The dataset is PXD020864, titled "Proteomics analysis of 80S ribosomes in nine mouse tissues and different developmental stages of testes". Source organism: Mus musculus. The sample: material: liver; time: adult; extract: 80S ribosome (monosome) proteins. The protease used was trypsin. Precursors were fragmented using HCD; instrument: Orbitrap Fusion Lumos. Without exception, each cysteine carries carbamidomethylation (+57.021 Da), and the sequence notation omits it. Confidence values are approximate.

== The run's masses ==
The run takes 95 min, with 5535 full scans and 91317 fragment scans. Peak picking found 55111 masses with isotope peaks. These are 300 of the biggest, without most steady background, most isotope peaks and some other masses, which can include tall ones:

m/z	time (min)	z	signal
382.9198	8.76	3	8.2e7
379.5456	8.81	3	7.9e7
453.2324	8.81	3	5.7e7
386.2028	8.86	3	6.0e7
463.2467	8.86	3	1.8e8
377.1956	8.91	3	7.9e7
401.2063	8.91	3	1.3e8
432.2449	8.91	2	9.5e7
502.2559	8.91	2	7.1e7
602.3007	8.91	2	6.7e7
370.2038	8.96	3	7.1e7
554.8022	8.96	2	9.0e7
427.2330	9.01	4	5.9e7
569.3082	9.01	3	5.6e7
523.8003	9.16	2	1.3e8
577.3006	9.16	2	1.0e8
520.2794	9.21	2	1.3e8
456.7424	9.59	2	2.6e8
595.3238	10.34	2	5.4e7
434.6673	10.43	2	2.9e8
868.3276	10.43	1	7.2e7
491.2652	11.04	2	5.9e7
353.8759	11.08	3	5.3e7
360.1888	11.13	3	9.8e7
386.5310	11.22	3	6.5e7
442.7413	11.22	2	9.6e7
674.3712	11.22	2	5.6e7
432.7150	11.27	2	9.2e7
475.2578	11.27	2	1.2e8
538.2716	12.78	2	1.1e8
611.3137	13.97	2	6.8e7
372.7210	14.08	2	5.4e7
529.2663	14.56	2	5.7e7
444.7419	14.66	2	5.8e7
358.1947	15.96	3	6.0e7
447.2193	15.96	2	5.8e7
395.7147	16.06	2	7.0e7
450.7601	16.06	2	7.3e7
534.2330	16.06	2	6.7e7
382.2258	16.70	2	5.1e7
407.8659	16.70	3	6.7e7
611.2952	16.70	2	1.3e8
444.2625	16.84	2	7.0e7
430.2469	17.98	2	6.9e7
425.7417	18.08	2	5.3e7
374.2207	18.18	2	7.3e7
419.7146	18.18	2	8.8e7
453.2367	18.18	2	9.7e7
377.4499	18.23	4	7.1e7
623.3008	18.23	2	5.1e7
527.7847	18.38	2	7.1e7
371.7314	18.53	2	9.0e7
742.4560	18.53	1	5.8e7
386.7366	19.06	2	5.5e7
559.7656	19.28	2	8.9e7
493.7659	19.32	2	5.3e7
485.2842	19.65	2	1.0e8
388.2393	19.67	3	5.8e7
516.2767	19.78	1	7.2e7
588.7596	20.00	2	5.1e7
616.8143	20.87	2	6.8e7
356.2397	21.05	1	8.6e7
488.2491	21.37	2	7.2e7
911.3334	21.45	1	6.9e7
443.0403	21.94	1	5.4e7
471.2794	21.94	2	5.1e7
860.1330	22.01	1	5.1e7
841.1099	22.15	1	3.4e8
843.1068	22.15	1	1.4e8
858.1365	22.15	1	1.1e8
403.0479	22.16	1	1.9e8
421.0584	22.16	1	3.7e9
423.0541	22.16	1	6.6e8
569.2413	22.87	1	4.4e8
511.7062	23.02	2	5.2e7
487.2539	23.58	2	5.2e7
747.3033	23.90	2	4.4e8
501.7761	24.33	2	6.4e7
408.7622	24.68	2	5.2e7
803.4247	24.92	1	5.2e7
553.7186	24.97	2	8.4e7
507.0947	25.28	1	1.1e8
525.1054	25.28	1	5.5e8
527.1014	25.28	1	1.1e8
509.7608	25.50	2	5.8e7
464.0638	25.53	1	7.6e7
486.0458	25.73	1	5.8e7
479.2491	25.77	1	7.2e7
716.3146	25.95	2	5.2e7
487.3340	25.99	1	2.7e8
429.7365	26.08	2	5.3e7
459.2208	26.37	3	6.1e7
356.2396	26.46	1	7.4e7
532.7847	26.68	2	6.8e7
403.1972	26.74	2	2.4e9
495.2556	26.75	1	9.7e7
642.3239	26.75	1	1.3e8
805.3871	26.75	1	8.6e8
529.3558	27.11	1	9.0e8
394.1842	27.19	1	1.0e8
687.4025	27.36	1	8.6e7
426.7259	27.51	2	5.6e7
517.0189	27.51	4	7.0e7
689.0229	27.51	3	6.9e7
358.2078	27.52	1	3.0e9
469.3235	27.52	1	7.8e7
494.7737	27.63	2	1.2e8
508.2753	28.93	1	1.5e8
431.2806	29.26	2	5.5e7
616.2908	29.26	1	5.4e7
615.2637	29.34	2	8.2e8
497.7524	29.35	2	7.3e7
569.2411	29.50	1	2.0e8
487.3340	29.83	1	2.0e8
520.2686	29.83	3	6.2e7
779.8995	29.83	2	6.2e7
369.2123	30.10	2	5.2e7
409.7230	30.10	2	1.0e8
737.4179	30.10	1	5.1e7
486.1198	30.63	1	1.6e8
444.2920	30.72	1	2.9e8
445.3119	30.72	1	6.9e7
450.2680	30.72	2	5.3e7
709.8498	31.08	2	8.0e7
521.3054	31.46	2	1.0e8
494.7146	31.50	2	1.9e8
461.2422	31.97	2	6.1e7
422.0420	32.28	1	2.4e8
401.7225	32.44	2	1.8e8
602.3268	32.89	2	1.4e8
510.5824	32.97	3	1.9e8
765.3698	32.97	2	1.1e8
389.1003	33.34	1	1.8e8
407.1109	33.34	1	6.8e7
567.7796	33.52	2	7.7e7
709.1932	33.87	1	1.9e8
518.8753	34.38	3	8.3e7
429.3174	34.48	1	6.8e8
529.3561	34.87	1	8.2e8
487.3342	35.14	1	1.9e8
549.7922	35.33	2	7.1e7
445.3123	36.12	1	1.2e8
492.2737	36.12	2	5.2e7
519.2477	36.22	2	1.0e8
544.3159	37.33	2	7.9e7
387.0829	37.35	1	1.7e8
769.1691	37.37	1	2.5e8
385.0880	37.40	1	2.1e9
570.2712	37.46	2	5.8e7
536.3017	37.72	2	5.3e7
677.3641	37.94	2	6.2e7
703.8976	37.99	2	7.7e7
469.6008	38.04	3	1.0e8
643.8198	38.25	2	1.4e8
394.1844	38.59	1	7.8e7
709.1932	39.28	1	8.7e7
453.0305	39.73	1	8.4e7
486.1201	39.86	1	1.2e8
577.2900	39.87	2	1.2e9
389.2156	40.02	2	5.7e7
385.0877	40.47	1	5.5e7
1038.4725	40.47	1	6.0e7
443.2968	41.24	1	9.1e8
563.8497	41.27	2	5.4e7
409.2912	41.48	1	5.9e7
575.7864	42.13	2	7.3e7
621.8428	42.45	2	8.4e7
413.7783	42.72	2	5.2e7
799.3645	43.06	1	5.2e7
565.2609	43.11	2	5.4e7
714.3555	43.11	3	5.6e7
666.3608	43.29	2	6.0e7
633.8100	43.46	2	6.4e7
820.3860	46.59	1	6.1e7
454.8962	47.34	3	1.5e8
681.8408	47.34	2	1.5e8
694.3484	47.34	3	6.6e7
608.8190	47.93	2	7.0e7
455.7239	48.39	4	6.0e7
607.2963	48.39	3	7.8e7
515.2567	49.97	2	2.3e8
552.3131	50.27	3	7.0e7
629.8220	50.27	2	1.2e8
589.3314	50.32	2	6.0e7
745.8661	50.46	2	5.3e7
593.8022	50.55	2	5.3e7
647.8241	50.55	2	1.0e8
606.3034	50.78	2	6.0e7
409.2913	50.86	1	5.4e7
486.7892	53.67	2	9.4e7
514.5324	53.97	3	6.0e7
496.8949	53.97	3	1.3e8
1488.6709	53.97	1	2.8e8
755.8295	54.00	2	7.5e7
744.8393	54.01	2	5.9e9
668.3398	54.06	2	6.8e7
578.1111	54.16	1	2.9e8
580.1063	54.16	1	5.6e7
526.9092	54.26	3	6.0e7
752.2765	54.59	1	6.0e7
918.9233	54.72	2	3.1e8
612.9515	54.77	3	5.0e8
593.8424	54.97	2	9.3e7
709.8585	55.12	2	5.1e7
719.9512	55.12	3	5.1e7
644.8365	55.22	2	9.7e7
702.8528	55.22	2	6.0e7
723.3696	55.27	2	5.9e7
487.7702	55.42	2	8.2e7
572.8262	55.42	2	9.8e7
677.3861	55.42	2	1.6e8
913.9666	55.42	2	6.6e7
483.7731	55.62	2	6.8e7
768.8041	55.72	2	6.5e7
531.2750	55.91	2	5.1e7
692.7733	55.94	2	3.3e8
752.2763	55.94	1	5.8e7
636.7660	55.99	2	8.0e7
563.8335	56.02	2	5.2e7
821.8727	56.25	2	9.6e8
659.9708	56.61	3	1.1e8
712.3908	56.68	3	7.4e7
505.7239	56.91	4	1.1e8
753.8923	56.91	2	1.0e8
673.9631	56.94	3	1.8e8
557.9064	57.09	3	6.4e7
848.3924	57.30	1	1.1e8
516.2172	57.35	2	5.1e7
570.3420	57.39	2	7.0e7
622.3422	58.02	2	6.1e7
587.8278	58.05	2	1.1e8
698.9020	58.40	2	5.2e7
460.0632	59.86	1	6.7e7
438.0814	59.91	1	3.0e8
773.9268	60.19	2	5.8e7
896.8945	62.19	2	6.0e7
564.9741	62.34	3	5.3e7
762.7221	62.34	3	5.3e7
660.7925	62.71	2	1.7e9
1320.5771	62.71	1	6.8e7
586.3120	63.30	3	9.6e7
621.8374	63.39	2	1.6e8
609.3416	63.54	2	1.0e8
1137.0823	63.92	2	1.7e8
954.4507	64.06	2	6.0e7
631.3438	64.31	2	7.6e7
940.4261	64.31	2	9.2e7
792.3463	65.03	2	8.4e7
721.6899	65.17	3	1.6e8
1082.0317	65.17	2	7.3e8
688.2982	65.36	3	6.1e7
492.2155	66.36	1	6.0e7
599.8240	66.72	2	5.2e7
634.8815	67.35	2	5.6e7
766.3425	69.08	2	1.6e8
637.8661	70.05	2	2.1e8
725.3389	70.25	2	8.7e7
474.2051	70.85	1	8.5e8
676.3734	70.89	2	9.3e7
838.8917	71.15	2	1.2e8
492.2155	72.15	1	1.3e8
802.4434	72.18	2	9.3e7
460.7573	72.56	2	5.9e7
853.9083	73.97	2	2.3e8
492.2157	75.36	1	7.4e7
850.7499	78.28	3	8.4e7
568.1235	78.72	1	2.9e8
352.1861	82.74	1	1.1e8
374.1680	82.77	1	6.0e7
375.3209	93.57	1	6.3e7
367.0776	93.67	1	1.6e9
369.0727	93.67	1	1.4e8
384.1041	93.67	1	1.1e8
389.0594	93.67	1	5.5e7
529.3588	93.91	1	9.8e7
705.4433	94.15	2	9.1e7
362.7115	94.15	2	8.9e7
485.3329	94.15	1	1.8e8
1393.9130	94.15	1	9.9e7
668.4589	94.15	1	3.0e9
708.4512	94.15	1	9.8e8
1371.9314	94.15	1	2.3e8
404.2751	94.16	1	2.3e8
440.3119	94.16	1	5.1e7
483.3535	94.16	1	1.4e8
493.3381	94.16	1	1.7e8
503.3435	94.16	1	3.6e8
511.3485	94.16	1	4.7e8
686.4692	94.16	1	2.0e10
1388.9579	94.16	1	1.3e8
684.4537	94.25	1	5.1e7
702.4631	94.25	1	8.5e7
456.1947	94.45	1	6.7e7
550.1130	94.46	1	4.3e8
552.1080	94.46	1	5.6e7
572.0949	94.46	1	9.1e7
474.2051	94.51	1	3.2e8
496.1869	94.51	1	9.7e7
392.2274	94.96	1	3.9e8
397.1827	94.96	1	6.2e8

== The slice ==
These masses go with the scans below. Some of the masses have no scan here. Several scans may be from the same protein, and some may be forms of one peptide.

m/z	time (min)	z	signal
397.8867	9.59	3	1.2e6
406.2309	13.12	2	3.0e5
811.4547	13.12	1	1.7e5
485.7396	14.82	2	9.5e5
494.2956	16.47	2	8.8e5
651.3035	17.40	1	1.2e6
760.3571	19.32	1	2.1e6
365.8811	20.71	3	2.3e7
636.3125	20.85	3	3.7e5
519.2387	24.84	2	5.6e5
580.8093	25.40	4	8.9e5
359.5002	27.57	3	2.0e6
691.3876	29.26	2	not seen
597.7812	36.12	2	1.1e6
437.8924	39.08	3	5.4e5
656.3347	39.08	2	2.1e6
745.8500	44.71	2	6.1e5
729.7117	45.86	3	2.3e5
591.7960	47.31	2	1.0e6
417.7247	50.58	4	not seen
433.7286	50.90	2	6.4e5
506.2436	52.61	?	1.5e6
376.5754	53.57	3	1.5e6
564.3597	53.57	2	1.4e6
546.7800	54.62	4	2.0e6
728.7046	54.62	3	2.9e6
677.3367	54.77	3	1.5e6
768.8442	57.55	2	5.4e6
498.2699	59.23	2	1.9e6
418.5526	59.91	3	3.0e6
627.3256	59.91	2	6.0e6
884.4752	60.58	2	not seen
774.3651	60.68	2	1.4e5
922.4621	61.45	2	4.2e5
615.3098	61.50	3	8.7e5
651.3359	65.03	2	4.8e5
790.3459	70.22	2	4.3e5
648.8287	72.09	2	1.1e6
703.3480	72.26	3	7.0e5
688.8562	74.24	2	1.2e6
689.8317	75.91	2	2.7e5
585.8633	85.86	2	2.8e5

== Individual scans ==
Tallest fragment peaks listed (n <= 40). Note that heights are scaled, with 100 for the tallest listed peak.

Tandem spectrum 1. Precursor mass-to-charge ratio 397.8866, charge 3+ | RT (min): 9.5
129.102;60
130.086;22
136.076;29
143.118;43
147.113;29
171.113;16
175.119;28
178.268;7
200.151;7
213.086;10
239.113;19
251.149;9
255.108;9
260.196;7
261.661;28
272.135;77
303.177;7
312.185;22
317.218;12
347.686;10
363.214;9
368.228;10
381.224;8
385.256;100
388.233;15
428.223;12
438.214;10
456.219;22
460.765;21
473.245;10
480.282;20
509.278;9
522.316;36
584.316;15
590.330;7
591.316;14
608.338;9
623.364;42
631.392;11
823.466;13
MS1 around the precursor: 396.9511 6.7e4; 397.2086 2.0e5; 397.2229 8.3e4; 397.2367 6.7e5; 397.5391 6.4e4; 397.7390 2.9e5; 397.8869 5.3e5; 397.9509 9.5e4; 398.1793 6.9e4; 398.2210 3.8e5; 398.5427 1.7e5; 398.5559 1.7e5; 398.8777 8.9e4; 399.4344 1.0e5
Peptide: RDPSKQYGLK
Est. probability: 99%
Assigned peaks:
y1	147.113
y2	260.196
y3	317.218
y4	480.282
y5	608.338
y7	823.466
y8(2+)	460.765
b2	272.135
b4	456.219
b5	584.316
y1-H2O	129.102
y1-NH3	130.086
y5-NH3	591.316
y9-H2O(2+)	509.278
b2-NH3	255.108
b6-H2O(2+)	347.686
a4	428.223
immonium Y	136.076

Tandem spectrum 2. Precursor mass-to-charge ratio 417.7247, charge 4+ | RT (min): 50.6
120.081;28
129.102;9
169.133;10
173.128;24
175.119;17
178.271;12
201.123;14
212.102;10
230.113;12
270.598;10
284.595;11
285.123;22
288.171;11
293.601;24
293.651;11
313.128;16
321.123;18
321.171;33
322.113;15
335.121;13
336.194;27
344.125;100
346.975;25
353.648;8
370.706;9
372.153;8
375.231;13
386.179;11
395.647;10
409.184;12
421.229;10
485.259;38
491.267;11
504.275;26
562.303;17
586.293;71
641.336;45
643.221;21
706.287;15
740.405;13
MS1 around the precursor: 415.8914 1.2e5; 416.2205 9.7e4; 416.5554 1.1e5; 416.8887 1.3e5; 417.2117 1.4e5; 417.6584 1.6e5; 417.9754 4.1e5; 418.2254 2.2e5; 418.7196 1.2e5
Peptide: SLRNDIGATVHELSR
Est. probability: 99%
Assigned peaks:
y1	175.119
y3	375.231
y4	504.275
y5	641.336
y5(2+)	321.171
y6	740.405
y6(2+)	370.706
y7(2+)	421.229
y9(2+)	485.259
b2	201.123
b5	586.293
b5(2+)	293.651
a2	173.128
internal GAT-H2O	212.102
internal GAT	230.113
internal RND	386.179

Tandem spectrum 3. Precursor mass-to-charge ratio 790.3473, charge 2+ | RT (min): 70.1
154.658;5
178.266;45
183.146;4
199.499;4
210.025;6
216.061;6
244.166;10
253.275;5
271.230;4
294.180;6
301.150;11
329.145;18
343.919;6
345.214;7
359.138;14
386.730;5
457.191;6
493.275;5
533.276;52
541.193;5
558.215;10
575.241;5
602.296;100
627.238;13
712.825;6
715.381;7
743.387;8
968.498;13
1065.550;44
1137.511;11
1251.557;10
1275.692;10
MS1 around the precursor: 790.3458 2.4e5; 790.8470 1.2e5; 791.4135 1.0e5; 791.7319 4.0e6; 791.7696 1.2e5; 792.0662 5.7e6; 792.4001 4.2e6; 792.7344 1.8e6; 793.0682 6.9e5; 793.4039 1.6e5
Peptide: [Carbamyl]-GDLNDCFIPCTPK
Est. probability: 80%
Next best: anything else (prob. 20%)
Assigned peaks:
y2	244.166
y3	345.214
y5	602.296
y6	715.381
y9	1137.511
y10	1251.557
b2	216.061
b3	329.145
b5	558.215
b5-NH3	541.193
a3	301.150
internal PCT	359.138

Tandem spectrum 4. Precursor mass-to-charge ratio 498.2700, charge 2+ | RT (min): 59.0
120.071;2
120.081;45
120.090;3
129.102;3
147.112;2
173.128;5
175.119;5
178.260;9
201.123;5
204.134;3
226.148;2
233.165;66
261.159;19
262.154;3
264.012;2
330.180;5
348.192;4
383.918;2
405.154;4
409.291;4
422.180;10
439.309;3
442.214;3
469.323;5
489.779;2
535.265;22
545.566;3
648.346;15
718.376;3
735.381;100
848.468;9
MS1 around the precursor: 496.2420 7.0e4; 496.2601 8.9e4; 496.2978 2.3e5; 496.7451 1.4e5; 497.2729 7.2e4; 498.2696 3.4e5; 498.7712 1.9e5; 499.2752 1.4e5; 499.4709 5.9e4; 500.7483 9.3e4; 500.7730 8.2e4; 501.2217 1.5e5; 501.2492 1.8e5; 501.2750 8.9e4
Peptide: FLSILCSR
Est. probability: 99%
Assigned peaks:
y1	175.119
y2	262.154
y3	422.180
y4	535.265
y5	648.346
y6	735.381
y7	848.468
b2	261.159
b3	348.192
y3-NH3	405.154
b3-H2O	330.180
a2	233.165
internal LS-CO	173.128
internal LS	201.123
immonium F	120.081

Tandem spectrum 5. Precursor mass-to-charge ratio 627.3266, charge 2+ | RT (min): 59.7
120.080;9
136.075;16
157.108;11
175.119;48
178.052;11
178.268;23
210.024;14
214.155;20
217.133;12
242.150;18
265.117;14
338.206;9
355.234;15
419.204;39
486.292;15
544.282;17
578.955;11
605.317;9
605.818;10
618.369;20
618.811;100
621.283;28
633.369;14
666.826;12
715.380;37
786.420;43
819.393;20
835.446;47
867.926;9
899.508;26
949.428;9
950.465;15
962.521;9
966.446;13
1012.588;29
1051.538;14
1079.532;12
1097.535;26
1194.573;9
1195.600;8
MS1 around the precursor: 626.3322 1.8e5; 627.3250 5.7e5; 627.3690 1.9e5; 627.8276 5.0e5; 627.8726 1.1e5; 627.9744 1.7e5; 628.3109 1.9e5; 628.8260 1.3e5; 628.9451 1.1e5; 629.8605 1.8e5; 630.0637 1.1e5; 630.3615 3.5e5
Peptide: RFDAMPFTLR
Est. probability: 99%
Assigned peaks:
y1	175.119
y5	633.369
y7	835.446
y8	950.465
y9	1097.535
b3	419.204
b5	621.283
b8	966.446
b9	1079.532
y1-H2O	157.108
b8-NH3	949.428
a9	1051.538
precursor-NH3(2+)	618.811
immonium F	120.080

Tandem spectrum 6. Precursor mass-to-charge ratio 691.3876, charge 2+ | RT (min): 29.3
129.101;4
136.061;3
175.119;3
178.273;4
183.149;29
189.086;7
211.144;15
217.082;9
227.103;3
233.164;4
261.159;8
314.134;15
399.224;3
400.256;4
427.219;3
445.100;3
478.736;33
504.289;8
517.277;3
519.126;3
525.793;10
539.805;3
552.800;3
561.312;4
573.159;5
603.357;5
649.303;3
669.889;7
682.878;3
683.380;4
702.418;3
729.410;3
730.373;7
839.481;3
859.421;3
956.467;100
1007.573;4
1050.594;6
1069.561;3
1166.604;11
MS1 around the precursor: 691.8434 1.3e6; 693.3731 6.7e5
Peptide: IFAPNHVVAK[Carbamyl]SR
Est. probability: 80%
Next best: anything else (prob. 20%)
Assigned peaks:
y1	175.119
y4	504.289
y5	603.357
y6	702.418
y7	839.481
y9(2+)	525.793
y10(2+)	561.312
b2	261.159
y9-NH3(2+)	517.277
y10-NH3(2+)	552.800
a2	233.164
precursor-NH3(2+)	682.878
precursor-NH3(2+) isotope	683.380

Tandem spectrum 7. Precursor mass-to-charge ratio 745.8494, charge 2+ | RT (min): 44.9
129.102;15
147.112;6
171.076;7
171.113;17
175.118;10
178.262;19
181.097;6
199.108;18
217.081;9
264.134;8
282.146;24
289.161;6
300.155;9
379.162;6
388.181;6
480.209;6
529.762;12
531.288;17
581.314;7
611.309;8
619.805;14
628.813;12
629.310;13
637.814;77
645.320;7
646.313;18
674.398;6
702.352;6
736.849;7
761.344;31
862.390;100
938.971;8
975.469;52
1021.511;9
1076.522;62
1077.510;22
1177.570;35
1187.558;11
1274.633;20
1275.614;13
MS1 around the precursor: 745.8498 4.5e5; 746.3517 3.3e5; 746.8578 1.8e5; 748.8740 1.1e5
Peptide: TDPTTLTDDEINR
Est. probability: 99%
Assigned peaks:
y1	175.118
y2	289.161
y4	531.288
y5	646.313
y6	761.344
y7	862.390
y8	975.469
y9	1076.522
y10	1177.570
y11	1274.633
y11(2+)	637.814
b2	217.081
b6	629.310
y9-H2O(2+)	529.762
y11-H2O(2+)	628.813
b6-H2O	611.309
precursor-H2O(2+)	736.849
internal PT-CO	171.113
internal PT-H2O	181.097
internal PT	199.108
internal PTT-H2O	282.146
internal PTT	300.155

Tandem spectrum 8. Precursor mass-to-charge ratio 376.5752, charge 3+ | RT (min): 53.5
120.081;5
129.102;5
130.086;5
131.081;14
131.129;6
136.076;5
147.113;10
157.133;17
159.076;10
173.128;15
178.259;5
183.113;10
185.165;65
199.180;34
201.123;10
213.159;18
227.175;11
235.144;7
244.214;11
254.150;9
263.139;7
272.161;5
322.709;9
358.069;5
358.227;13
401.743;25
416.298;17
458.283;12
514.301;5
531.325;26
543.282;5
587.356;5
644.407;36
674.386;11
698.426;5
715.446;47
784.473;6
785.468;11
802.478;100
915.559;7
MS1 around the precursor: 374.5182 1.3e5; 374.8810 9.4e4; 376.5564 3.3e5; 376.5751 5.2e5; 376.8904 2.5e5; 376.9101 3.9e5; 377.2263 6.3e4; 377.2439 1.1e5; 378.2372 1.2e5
Peptide: VLLSALDRLK
Est. probability: 99%
Assigned peaks:
y1	147.113
y3	416.298
y4	531.325
y5	644.407
y5(2+)	322.709
y6	715.446
y6(2+)	358.227
y7	802.478
y7(2+)	401.743
y8	915.559
y8(2+)	458.283
b2	213.159
y1-H2O	129.102
y1-NH3	130.086
y4-NH3	514.301
y6-NH3	698.426
y7-H2O	784.473
a2	185.165
internal SA-CO	131.081
internal SA	159.076
internal LS-CO	173.128
internal LS-H2O	183.113
internal LL-CO	199.180
internal LS	201.123
internal LL	227.175
internal LSA-H2O	254.150
internal LSA	272.161

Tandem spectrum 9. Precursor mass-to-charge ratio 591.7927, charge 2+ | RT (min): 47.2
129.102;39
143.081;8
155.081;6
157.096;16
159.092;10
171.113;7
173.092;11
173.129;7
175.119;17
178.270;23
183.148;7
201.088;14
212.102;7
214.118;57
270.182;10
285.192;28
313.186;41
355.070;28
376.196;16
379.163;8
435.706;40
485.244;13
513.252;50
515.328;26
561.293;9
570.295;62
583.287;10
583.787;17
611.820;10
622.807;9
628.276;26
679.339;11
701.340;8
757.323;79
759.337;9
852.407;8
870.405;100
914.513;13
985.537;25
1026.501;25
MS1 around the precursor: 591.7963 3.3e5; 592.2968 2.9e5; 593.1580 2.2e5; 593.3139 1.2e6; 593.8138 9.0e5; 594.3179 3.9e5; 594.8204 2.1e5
Peptide: [Carbamyl]-LGVIEDHSNR
Est. probability: 90%
Assigned peaks:
y1	175.119
y3	376.196
y4	513.252
y5	628.276
y6	757.323
y6(2+)	379.163
y7	870.405
y7(2+)	435.706
y8(2+)	485.244
y9	1026.501
b1	157.096
b2	214.118
b3	313.186
y7-H2O	852.407
a1	129.102
a3	285.192
precursor-NH3(2+)	583.287
internal GVI	270.182

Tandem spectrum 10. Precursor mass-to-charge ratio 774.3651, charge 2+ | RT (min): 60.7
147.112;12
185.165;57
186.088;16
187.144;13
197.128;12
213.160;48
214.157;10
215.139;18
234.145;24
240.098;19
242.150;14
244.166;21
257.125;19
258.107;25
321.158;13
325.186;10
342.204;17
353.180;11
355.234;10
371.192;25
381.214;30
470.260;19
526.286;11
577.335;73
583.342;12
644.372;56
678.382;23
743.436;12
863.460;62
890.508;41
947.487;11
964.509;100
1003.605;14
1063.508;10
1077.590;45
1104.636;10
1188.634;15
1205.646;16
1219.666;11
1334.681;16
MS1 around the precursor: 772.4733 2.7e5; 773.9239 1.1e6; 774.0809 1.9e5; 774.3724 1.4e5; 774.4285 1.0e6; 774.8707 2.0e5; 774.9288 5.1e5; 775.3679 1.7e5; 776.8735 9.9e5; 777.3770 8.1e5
Peptide: [Carbamyl]-AAAEVNQEYGLDPK
Est. probability: 30%
Next best: anything else (prob. 70%)
Assigned peaks:
y1	147.112
y2	244.166
y9	1063.508
b2	186.088
b3	257.125

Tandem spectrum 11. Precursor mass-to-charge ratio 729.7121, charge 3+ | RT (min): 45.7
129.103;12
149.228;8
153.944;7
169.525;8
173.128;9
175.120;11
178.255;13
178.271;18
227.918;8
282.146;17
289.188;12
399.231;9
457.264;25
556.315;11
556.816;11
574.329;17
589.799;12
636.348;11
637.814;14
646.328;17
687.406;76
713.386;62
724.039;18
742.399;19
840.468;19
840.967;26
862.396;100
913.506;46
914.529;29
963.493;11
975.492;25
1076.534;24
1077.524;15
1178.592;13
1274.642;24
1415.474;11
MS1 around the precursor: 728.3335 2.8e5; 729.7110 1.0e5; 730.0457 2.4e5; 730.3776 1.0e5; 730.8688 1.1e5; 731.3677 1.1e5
Relative to scan 7, the neutral mass is about 696.43 Da heavier. Recurring here: that scan's y1, y5, y7, y9, y11 and y11(2+). Shifted by that mass: that scan's b2 to 913.506 (b8 here).
Peptide: RLGIEKTDPTTLTDDEINR
Est. probability: 90%
Assigned peaks:
y1	175.120
y5	646.328
y7	862.396
y8	975.492
y9	1076.534
y11	1274.642
y11(2+)	637.814
b8	913.506
b8(2+)	457.264
b10(2+)	556.315
precursor-NH3(3+)	724.039
b10(2+) isotope	556.816

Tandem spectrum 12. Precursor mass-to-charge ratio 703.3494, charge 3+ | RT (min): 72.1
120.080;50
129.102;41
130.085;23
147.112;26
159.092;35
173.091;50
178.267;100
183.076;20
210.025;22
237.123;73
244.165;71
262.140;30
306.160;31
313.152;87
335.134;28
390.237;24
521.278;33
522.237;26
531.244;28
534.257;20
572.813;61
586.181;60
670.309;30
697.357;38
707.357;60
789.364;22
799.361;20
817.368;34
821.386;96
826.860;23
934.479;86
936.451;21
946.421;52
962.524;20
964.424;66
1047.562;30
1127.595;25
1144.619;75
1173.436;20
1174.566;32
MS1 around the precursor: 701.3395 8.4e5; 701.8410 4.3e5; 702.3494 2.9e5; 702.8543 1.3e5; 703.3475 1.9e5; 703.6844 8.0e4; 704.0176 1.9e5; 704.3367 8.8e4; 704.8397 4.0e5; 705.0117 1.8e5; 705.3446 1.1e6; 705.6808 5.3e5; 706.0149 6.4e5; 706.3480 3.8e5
Peptide: EATEKEFEPLLNWMKDK
Est. probability: 99%
Assigned peaks:
y1	147.112
y2	262.140
y3	390.237
y4	521.278
y5	707.357
y6	821.386
y7	934.479
y8	1047.562
y9	1144.619
y9(2+)	572.813
b8	964.424
b9(2+)	531.244
b10	1174.566
y1-H2O	129.102
y1-NH3	130.085
y9-NH3	1127.595
b2-H2O	183.076
b6-H2O	670.309
b7-H2O	817.368
b8-H2O	946.421
b9-H2O(2+)	522.237
a2	173.091
precursor-H2O(3+)	697.357
internal EKEF	534.257
immonium F	120.080
immonium W	159.092

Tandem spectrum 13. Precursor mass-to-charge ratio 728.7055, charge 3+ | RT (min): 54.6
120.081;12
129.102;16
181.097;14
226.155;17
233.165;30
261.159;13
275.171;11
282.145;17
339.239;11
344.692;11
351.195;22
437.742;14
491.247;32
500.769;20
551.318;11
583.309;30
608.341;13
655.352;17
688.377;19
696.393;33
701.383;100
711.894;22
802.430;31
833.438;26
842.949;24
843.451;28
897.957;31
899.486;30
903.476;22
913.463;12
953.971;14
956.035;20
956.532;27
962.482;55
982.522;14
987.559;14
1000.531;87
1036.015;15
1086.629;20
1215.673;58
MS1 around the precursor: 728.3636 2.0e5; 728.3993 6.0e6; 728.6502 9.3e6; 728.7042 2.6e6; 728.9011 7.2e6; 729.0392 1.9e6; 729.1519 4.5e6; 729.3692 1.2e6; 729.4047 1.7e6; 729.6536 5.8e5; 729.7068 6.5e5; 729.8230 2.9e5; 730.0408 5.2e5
Peptide: LFEENEINLTHIESRPSR
Est. probability: 90%
Assigned peaks:
y11(2+)	655.352
y12(2+)	711.894
y14(2+)	833.438
y15(2+)	897.957
y16(2+)	962.482
y17(2+)	1036.015
b2	261.159
b15(2+)	913.463
y16-NH3(2+)	953.971
a2	233.165
immonium F	120.081
Probable second peptide in the scan: KPLPDHVSIVEPKDEILPTTPISEQK (4+, m/z 728.40): b2 226.155, y2 275.171, b3 339.239, y4 491.247, b5 551.318, b6 688.377, y6 701.383, y7 802.430, y8 903.476, b9 987.559, y9 1000.531, b10 1086.629, b11 1215.673

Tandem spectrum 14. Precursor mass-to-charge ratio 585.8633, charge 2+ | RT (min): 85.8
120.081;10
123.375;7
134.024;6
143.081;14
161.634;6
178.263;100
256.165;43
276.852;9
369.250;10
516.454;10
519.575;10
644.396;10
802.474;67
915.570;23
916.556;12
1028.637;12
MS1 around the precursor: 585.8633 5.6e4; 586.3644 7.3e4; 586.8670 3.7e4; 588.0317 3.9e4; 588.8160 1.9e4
Peptide: [Carbamyl]-VLLSALDRLK
Est. probability: 40%
Next best: anything else (prob. 60%)
Assigned peaks:
y7	802.474
y8	915.570
y9	1028.637
b1	143.081
b2	256.165
b3	369.250

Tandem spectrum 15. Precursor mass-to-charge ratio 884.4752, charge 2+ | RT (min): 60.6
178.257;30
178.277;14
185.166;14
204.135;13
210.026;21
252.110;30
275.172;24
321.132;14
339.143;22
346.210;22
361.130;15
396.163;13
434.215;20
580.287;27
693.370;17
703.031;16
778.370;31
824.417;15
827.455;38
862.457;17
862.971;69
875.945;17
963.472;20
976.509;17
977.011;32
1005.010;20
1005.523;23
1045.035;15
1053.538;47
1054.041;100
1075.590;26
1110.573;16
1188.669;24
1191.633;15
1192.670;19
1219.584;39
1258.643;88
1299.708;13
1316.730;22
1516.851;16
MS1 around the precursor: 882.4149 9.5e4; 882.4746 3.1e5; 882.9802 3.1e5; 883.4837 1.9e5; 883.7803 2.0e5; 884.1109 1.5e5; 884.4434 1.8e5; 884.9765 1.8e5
Peptide: [Carbamyl]-AHSIQIMKVEEIAAGK
Est. probability: 90%
Assigned peaks:
y2	204.135
y3	275.172
y4	346.210
y10	1075.590
y11	1188.669
y12	1316.730
y14	1516.851
y15(2+)	827.455
b2	252.110
b3	339.143
b5	580.287
b6	693.370
b7	824.417
y12-NH3	1299.708
b3-H2O	321.132
b4-H2O	434.215

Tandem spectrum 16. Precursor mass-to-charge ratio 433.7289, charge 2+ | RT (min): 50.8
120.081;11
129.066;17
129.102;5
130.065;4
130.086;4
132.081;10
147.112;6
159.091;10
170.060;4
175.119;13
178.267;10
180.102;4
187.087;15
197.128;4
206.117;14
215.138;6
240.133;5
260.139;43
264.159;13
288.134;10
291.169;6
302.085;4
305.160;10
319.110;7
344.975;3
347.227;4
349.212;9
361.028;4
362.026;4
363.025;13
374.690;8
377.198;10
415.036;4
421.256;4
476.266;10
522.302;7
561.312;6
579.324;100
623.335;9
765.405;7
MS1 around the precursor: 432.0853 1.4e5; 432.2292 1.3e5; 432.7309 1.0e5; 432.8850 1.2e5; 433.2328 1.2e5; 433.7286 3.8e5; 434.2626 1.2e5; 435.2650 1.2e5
Peptide: TWGTVFR
Est. probability: 99%
Assigned peaks:
y1	175.119
y3	421.256
y4	522.302
y5	579.324
y6	765.405
b2	288.134
y2-NH3	305.160
y5-H2O	561.312
y6-NH3(2+)	374.690
a2	260.139
immonium F	120.081
immonium W	159.091

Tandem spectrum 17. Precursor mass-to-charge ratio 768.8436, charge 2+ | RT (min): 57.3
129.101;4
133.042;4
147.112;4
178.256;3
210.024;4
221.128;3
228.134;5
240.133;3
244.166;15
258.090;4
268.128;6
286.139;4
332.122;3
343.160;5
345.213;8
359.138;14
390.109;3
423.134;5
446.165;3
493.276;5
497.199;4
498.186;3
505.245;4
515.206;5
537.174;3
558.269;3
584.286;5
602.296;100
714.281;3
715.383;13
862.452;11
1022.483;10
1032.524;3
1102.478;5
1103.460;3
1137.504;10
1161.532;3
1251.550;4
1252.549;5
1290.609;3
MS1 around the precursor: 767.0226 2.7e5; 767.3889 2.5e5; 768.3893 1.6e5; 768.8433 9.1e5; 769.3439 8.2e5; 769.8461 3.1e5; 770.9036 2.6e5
Peptide: GDLNDCFIPCTPK
Est. probability: 99%
Assigned peaks:
y1	147.112
y2	244.166
y3	345.213
y4	505.245
y5	602.296
y6	715.383
y7	862.452
y8	1022.483
y9	1137.504
y10	1251.550
b3	286.139
b5	515.206
y1-H2O	129.101
y5-H2O	584.286
b3-H2O	268.128
b5-H2O	497.199
b5-NH3	498.186
internal LN	228.134
internal PC	258.090
internal DLN	343.160
internal PCT	359.138
internal NDC	390.109
internal DCF	423.134
internal NDCF	537.174
immonium C(cam)	133.042
y10 isotope	1252.549

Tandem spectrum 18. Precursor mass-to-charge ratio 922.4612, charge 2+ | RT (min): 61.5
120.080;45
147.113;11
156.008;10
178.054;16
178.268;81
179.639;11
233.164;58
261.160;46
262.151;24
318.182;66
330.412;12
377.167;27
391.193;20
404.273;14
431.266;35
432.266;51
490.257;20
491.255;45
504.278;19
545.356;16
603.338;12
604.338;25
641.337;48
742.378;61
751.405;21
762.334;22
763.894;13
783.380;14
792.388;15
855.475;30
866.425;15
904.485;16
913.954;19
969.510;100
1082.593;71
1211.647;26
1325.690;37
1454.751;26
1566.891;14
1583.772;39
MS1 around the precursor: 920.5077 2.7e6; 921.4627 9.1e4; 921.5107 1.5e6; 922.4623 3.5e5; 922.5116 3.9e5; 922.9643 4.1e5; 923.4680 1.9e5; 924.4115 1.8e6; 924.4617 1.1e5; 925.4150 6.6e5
Peptide: LFEENEINLTHIESR
Est. probability: 99%
Assigned peaks:
y2	262.151
y3	391.193
y4	504.278
y5	641.337
y6	742.378
y7	855.475
y8	969.510
y9	1082.593
y10	1211.647
y11	1325.690
y12	1454.751
y13	1583.772
y13(2+)	792.388
b2	261.160
b6	762.334
b13-NH3(2+)	783.380
a2	233.164
precursor-NH3(2+)	913.954
immonium F	120.080

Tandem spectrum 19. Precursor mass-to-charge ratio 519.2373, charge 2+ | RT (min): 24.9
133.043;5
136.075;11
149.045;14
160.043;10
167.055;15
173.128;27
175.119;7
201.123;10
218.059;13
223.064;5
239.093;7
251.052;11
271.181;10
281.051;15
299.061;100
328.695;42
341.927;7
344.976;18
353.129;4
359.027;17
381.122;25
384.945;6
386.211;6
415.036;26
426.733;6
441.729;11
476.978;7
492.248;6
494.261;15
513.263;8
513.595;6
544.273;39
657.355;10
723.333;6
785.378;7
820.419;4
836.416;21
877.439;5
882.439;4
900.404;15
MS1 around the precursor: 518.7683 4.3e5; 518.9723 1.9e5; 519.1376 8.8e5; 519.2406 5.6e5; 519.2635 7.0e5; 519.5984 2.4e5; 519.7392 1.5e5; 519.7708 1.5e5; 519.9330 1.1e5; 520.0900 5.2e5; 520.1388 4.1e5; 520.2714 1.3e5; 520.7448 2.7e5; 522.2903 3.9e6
Peptide: CGYLPGNEK
Est. probability: 99%
Assigned peaks:
y5	544.273
y6	657.355
y7	820.419
y8	877.439
b2	218.059
b3	381.122
a1	133.043
a3	353.129
immonium Y	136.075

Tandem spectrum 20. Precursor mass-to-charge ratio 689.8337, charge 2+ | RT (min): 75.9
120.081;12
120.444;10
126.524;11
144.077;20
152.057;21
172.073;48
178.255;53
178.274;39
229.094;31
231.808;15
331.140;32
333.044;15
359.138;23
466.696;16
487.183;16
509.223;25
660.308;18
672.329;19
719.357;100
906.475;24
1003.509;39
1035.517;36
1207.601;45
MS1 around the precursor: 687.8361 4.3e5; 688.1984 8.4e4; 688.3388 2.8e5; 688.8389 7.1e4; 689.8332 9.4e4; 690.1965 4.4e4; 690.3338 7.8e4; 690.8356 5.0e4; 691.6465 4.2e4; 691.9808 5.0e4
Peptide: [Carbamyl]-QGFGNLPICMAK
Est. probability: 35%
Next best: anything else (prob. 65%)
Assigned peaks:
y4	509.223
y6	719.357
y9	1003.509
y11	1207.601
b1	172.073
b2	229.094
b6	660.308
b3-NH3	359.138
a1	144.077
immonium F	120.081

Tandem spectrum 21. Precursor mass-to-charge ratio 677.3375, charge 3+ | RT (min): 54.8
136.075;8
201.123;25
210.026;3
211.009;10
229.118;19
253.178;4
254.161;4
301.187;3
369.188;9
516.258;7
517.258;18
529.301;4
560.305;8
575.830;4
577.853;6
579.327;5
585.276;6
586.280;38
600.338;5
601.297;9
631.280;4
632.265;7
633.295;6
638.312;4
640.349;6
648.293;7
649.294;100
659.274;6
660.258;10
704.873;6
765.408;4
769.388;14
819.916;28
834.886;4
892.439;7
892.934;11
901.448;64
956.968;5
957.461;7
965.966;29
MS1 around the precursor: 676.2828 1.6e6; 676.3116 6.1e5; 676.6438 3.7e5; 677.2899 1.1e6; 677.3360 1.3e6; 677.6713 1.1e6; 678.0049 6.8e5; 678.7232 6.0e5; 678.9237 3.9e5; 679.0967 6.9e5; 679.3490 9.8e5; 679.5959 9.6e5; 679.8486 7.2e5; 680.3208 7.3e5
Peptide: VEYTEEERKTWGTVFR
Est. probability: 99%
Assigned peaks:
y5	579.327
y6	765.408
y9(2+)	575.830
y10(2+)	640.349
y11(2+)	704.873
y12(2+)	769.388
y13(2+)	819.916
y14(2+)	901.448
y14(3+)	601.297
y15(2+)	965.966
b2	229.118
b10(2+)	633.295
y14-H2O(2+)	892.439
y14-NH3(2+)	892.934
y15-H2O(2+)	956.968
y15-NH3(2+)	957.461
a2	201.123
immonium Y	136.075

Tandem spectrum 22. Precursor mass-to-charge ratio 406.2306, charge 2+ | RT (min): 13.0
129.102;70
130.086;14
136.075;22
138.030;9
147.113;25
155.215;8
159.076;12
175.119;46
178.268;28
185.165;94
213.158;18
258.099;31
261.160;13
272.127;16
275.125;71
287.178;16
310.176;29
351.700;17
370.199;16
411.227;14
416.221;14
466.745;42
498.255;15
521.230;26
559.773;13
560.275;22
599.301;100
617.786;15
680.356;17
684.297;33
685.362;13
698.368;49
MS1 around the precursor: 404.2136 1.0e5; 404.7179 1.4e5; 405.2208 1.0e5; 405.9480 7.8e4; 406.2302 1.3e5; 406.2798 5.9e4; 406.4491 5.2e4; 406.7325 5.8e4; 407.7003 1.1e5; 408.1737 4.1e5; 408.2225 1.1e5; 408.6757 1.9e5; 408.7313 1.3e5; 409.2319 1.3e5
Peptide: IVTSTYK
Est. probability: 99%
Assigned peaks:
y1	147.113
y2	310.176
y3	411.227
y4	498.255
y5	599.301
y6	698.368
b2	213.158
y1-H2O	129.102
y1-NH3	130.086
y6-H2O	680.356
a2	185.165
immonium Y	136.075

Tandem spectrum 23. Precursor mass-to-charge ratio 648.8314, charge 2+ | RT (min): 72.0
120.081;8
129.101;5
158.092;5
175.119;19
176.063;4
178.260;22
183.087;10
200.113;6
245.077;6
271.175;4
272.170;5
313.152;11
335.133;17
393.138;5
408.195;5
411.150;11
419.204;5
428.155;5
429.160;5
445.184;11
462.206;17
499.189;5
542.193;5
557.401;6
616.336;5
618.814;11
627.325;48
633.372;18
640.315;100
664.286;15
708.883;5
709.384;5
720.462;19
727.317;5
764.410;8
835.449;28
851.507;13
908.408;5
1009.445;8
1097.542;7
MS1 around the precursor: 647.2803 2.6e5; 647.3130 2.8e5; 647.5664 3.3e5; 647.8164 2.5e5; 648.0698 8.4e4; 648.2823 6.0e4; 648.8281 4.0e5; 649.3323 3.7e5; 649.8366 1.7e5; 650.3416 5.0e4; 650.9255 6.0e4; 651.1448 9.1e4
Relative to scan 5, the neutral mass is about 43.01 Da heavier. Shared peaks include that scan's y1, y5, y7 and y9. Moved by the same mass: scan 5's b3 to 462.206, b5 to 664.286, b8 to 1009.445.
Peptide: [Carbamyl]-RFDAMPFTLR
Est. probability: 90%
Assigned peaks:
y1	175.119
y5	633.372
y6	764.410
y7	835.449
y9	1097.542
b1	200.113
b3	462.206
b5	664.286
b7	908.408
b8	1009.445
y1-NH3	158.092
y2-NH3	271.175
y5-NH3	616.336
b3-NH3	445.184
precursor-NH3(2+)	640.315
immonium F	120.081

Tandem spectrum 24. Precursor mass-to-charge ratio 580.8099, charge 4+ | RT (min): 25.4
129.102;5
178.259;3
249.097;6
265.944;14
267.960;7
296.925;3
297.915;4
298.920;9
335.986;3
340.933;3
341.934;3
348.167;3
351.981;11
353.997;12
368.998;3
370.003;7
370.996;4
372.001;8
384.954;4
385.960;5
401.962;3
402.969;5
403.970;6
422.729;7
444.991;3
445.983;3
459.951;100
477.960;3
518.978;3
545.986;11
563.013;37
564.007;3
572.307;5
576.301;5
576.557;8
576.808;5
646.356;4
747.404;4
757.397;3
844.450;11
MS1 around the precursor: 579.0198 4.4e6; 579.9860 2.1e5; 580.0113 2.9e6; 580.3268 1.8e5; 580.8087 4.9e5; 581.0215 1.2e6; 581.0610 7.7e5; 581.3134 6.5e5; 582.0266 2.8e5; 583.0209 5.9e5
Peptide: QHVIDGEKTIIQNPTDQQKK
Est. probability: 60%
Next best: anything else (prob. 40%)
Assigned peaks:
y5	646.356
y6	747.404
y7	844.450
y7(2+)	422.729
y1-H2O	129.102
b2-NH3	249.097
b3-NH3	348.167
precursor-H2O(4+)	576.301
precursor-NH3(4+)	576.557
precursor-NH3(4+) isotope	576.808

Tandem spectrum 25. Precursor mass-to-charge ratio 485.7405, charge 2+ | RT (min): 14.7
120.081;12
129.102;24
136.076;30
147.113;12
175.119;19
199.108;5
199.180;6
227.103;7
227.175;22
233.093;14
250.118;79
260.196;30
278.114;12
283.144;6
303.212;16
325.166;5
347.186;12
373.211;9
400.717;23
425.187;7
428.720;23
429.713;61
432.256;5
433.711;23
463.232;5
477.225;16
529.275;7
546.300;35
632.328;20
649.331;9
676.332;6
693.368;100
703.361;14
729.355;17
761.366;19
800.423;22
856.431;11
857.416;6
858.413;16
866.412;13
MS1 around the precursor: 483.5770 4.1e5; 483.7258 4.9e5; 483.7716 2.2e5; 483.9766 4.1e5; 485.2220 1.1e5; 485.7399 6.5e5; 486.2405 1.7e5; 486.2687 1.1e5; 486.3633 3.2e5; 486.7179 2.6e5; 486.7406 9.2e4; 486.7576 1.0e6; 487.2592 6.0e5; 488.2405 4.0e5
Peptide: NYFNEKR
Est. probability: 99%
Assigned peaks:
y1	175.119
y2	303.212
y3	432.256
y4	546.300
y5	693.368
y5(2+)	347.186
y6	856.431
y6(2+)	428.720
b2	278.114
b3	425.187
y4-NH3	529.275
y5-NH3	676.332
a2	250.118
precursor-NH3(2+)	477.225
immonium F	120.081
immonium Y	136.076

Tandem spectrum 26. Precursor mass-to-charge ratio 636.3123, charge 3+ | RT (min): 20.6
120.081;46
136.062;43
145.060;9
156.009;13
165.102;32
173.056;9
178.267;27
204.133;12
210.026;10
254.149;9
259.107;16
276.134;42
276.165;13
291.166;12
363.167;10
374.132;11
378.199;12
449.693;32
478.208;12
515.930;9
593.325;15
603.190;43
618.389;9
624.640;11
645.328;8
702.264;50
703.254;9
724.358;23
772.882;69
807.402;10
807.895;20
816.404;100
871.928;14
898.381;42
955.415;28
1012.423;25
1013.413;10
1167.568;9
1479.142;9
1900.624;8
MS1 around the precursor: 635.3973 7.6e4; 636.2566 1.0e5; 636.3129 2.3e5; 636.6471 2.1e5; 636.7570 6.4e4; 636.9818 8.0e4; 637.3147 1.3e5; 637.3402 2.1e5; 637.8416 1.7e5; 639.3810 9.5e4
Peptide: FQSPGTQSSRPIQDSSGK
Est. probability: 90%
Assigned peaks:
y2	204.133
y3	291.166
y4	378.199
y12(2+)	645.328
y14(2+)	724.358
y15(2+)	772.882
y16(2+)	816.404
b2	276.134
b3	363.167
y16-H2O(2+)	807.402
y16-NH3(2+)	807.895
y17-NH3(2+)	871.928
b2-NH3	259.107
internal SG	145.060
immonium F	120.081

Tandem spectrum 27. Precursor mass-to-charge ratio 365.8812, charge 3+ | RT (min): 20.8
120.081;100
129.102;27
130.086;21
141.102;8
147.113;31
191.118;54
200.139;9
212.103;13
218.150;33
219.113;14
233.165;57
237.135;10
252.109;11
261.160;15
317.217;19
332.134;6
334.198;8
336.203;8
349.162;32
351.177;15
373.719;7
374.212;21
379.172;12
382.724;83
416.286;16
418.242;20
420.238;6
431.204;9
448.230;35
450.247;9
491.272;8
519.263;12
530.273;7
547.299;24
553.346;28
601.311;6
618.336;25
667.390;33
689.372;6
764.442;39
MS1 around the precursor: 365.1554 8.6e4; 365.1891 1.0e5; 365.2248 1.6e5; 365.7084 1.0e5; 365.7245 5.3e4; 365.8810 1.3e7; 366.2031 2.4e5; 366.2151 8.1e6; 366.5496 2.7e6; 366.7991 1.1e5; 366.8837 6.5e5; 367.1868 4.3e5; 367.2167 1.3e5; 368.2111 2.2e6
Peptide: IFAPNHVVAK
Est. probability: 99%
Assigned peaks:
y1	147.113
y2	218.150
y3	317.217
y4	416.286
y5	553.346
y6	667.390
y6(2+)	334.198
y7	764.442
y7(2+)	382.724
y8(2+)	418.242
b2	261.160
y1-H2O	129.102
y1-NH3	130.086
y2-H2O	200.139
y7-NH3(2+)	374.212
a2	233.165
internal FA-CO	191.118
internal PN	212.103
internal FA	219.113
internal HV	237.135
internal NH	252.109
internal HVV	336.203
internal PNH	349.162
internal NHV	351.177
internal PNHV	448.230
internal NHVV	450.247
internal PNHVV	547.299
internal PNHVVA	618.336
immonium F	120.081

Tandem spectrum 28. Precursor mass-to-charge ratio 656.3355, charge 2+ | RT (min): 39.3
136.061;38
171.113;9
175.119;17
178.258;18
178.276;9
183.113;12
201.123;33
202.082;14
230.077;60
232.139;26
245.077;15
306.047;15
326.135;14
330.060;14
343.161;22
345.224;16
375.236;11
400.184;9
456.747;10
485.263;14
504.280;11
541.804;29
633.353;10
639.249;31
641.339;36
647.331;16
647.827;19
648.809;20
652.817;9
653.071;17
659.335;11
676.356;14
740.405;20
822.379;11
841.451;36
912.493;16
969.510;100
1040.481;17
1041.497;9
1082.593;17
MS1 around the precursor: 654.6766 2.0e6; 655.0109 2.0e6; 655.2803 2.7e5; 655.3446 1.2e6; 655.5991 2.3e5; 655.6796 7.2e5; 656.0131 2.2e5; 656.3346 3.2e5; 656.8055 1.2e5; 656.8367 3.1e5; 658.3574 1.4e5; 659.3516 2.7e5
Compared with scan 2, the neutral mass is about 356.21 Da lighter. Shared peaks include scan 2's y1, y3, y4, y5, y6 and y9(2+). Shifted by that mass: scan 2's b5 to 230.077 (b2 here).
Peptide: NDIGATVHELSR
Est. probability: 99%
Assigned peaks:
y1	175.119
y3	375.236
y4	504.280
y5	641.339
y6	740.405
y7	841.451
y8	912.493
y8(2+)	456.747
y9	969.510
y9(2+)	485.263
y10	1082.593
y10(2+)	541.804
b2	230.077
b3	343.161
b4	400.184
b3-NH3	326.135
a2	202.082
precursor-H2O(2+)	647.331
precursor-NH3(2+)	647.827
internal IG	171.113
internal TV-H2O	183.113
internal TV	201.123

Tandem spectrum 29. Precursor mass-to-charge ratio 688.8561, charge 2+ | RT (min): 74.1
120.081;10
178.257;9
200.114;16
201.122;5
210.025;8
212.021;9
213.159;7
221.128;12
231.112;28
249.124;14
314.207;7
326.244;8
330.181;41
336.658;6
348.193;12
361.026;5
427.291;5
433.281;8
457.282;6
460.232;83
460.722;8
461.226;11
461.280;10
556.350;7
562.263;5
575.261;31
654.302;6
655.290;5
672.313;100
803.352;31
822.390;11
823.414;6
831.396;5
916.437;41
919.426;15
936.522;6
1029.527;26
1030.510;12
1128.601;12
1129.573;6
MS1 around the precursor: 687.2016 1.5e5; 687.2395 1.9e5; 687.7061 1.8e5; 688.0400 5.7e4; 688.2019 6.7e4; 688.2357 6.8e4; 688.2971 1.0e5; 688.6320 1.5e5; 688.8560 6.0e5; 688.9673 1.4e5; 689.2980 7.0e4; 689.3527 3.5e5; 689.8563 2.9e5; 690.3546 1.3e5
Peptide: FTVLLMPN[Deamidated]GPMR
Est. probability: 99%
Assigned peaks:
y4	460.232
y5	575.261
y6	672.313
y6(2+)	336.658
y7	803.352
y8	916.437
y9	1029.527
y10	1128.601
b2	249.124
b3	348.193
b4	461.280
y6-NH3	655.290
b2-H2O	231.112
b3-H2O	330.181
b5-H2O	556.350
a2	221.128
a4	433.281
internal TV	201.122
internal VL	213.159
internal TVL	314.207
internal VLL	326.244
internal TVLL	427.291
internal VLLM	457.282
immonium F	120.081

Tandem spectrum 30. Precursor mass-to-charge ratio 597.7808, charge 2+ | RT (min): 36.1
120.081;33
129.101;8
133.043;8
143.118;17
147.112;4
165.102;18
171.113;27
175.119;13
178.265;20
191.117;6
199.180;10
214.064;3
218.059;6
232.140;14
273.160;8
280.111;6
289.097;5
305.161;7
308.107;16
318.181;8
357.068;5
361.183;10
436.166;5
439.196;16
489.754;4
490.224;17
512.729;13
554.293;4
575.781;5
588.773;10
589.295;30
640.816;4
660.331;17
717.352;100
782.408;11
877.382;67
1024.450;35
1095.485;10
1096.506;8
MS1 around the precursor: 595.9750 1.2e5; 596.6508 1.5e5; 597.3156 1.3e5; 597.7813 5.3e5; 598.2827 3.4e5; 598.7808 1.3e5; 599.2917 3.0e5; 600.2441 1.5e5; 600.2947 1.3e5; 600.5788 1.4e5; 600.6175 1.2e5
Peptide: VAFCGAVEEGR
Est. probability: 99%
Assigned peaks:
y1	175.119
y2	232.140
y3	361.183
y4	490.224
y5	589.295
y6	660.331
y7	717.352
y8	877.382
y8(2+)	439.196
y9	1024.450
y9(2+)	512.729
y10	1095.485
b2	171.113
b3	318.181
a2	143.118
precursor-H2O(2+)	588.773
internal CG	218.059
internal FC-CO	280.111
internal CGA	289.097
internal FC	308.107
internal AFCG	436.166
immonium F	120.081
immonium C(cam)	133.043

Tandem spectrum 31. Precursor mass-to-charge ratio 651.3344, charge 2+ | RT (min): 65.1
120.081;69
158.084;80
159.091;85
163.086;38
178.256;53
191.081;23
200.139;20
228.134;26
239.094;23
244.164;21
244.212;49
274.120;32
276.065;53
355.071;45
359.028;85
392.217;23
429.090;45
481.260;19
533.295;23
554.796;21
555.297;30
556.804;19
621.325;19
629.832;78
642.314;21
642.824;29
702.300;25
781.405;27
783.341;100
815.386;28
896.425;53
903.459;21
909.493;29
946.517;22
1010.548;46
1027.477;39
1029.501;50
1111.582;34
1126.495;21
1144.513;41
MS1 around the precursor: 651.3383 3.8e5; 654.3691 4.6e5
Peptide: [Carbamyl]-FTTKRPNTFF
Est. probability: 40%
Next best: anything else (prob. 60%)
Assigned peaks:
y6	781.405
y7	909.493
y8	1010.548
y9	1111.582
b1	191.081
b2-H2O	274.120
a1	163.086
precursor-NH3(2+)	642.824
immonium F	120.081

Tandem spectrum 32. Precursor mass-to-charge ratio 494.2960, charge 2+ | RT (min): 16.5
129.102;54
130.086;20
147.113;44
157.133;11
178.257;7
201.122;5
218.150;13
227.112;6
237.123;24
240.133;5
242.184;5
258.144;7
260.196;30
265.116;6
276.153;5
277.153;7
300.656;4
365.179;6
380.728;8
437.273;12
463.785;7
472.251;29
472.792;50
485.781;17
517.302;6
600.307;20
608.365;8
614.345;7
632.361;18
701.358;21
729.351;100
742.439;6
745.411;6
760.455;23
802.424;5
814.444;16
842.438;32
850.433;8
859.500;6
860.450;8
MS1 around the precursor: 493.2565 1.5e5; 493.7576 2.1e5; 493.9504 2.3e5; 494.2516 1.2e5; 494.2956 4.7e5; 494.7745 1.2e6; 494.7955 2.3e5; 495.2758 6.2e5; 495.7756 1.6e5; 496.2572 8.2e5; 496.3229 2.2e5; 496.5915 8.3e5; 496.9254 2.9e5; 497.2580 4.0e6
Peptide: [Carbamyl]-ALKDKIEK
Est. probability: 85%
Next best: anything else (prob. 15%)
Assigned peaks:
y1	147.113
y2	276.153
y5	632.361
y6	760.455
y6(2+)	380.728
y7(2+)	437.273
y1-H2O	129.102
y1-NH3	130.086
y2-H2O	258.144
y5-H2O	614.345
y6-H2O	742.439
precursor-NH3(2+)	485.781

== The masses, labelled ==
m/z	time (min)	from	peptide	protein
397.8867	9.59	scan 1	RDPSKQYGLK	Pa2g4
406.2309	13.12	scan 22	IVTSTYK	Ctsz
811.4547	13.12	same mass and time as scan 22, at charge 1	IVTSTYK	Ctsz
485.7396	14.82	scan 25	NYFNEKR	Mrps31
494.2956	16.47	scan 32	[Carbamyl]-ALKDKIEK	Hsp90b1
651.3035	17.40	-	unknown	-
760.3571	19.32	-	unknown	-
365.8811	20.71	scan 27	IFAPNHVVAK	Rpl18a
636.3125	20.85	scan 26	FQSPGTQSSRPIQDSSGK	Aldh16a1
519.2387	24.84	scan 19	CGYLPGNEK	Psme2
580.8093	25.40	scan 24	QHVIDGEKTIIQNPTDQQKK (uncertain)	Pa2g4, if the peptide is right
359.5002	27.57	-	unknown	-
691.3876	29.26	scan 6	IFAPNHVVAK[Carbamyl]SR (uncertain)	Rpl18a, if the peptide is right
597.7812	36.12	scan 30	VAFCGAVEEGR	Aldh16a1
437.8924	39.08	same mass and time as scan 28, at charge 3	NDIGATVHELSR	Pah
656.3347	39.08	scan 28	NDIGATVHELSR	Pah
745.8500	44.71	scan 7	TDPTTLTDDEINR	Mthfd1
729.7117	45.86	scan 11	RLGIEKTDPTTLTDDEINR	Mthfd1
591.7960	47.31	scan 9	[Carbamyl]-LGVIEDHSNR	Hsp90b1
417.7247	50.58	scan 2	SLRNDIGATVHELSR	Pah
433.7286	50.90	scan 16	TWGTVFR	Pah
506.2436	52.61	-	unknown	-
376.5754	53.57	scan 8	VLLSALDRLK	Mthfd1
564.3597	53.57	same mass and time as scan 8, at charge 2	VLLSALDRLK	Mthfd1
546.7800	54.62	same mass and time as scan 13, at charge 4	LFEENEINLTHIESRPSR	Pah
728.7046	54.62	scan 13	LFEENEINLTHIESRPSR	Pah
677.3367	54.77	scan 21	VEYTEEERKTWGTVFR	Pah
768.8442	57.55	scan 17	GDLNDCFIPCTPK	Mthfd1
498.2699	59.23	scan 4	FLSILCSR	Anxa4
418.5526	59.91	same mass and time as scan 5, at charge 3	RFDAMPFTLR	Pa2g4
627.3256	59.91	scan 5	RFDAMPFTLR	Pa2g4
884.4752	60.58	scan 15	[Carbamyl]-AHSIQIMKVEEIAAGK	Rpl18a
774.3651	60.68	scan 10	[Carbamyl]-AAAEVNQEYGLDPK (only a guess)	Fh, if the peptide is right
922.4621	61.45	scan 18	LFEENEINLTHIESR	Pah
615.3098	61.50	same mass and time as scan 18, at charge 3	LFEENEINLTHIESR	Pah
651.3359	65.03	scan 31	[Carbamyl]-FTTKRPNTFF (only a guess)	Rpl18a, if the peptide is right
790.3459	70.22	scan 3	[Carbamyl]-GDLNDCFIPCTPK (uncertain)	Mthfd1, if the peptide is right
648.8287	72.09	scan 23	[Carbamyl]-RFDAMPFTLR	Pa2g4
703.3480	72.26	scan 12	EATEKEFEPLLNWMKDK	Hsp90b1
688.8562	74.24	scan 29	FTVLLMPN[Deamidated]GPMR	Pa2g4
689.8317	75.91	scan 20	[Carbamyl]-QGFGNLPICMAK (only a guess)	Mthfd1 (or a close relative), if the peptide is right
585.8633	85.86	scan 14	[Carbamyl]-VLLSALDRLK (only a guess)	Mthfd1, if the peptide is right

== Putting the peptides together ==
- Scans 1, 5, 23 and 29: 3 peptides of Proliferation-associated protein 2G4 (Pa2g4, P50580). These scans cover residues 249-258, 272-281 and 321-332 of its 394 residues. Scan 24 may belong here too.
- Scans 2, 13, 16, 18, 21 and 28: 6 peptides of Phenylalanine-4-hydroxylase (Pah, P16331). These scans cover residues 54-71, 97-111 and 177-192 of its 453 residues.
- Scans 7, 8, 11 and 17: 4 peptides of C-1-tetrahydrofolate synthase, cytoplasmic (Mthfd1, Q922D8). These scans cover residues 138-150, 355-364 and 499-517 of its 935 residues. Scans 3, 14 and 20 may belong here too.
- Scans 9, 12 and 32: 3 peptides of Endoplasmin (Hsp90b1, P08113). These scans cover residues 494-503 and 609-633 of its 802 residues.
- Scans 15 and 27: 2 peptides of Large ribosomal subunit protein eL20 (Rpl18a, P62717). These scans cover residues 32-41 and 121-136 of its 176 residues. Scans 6 and 31 may belong here too.
- Scans 26 and 30: 2 peptides of Aldehyde dehydrogenase family 16 member A1 (Aldh16a1, Q571I9). These scans cover residues 246-256 and 536-553 of its 802 residues.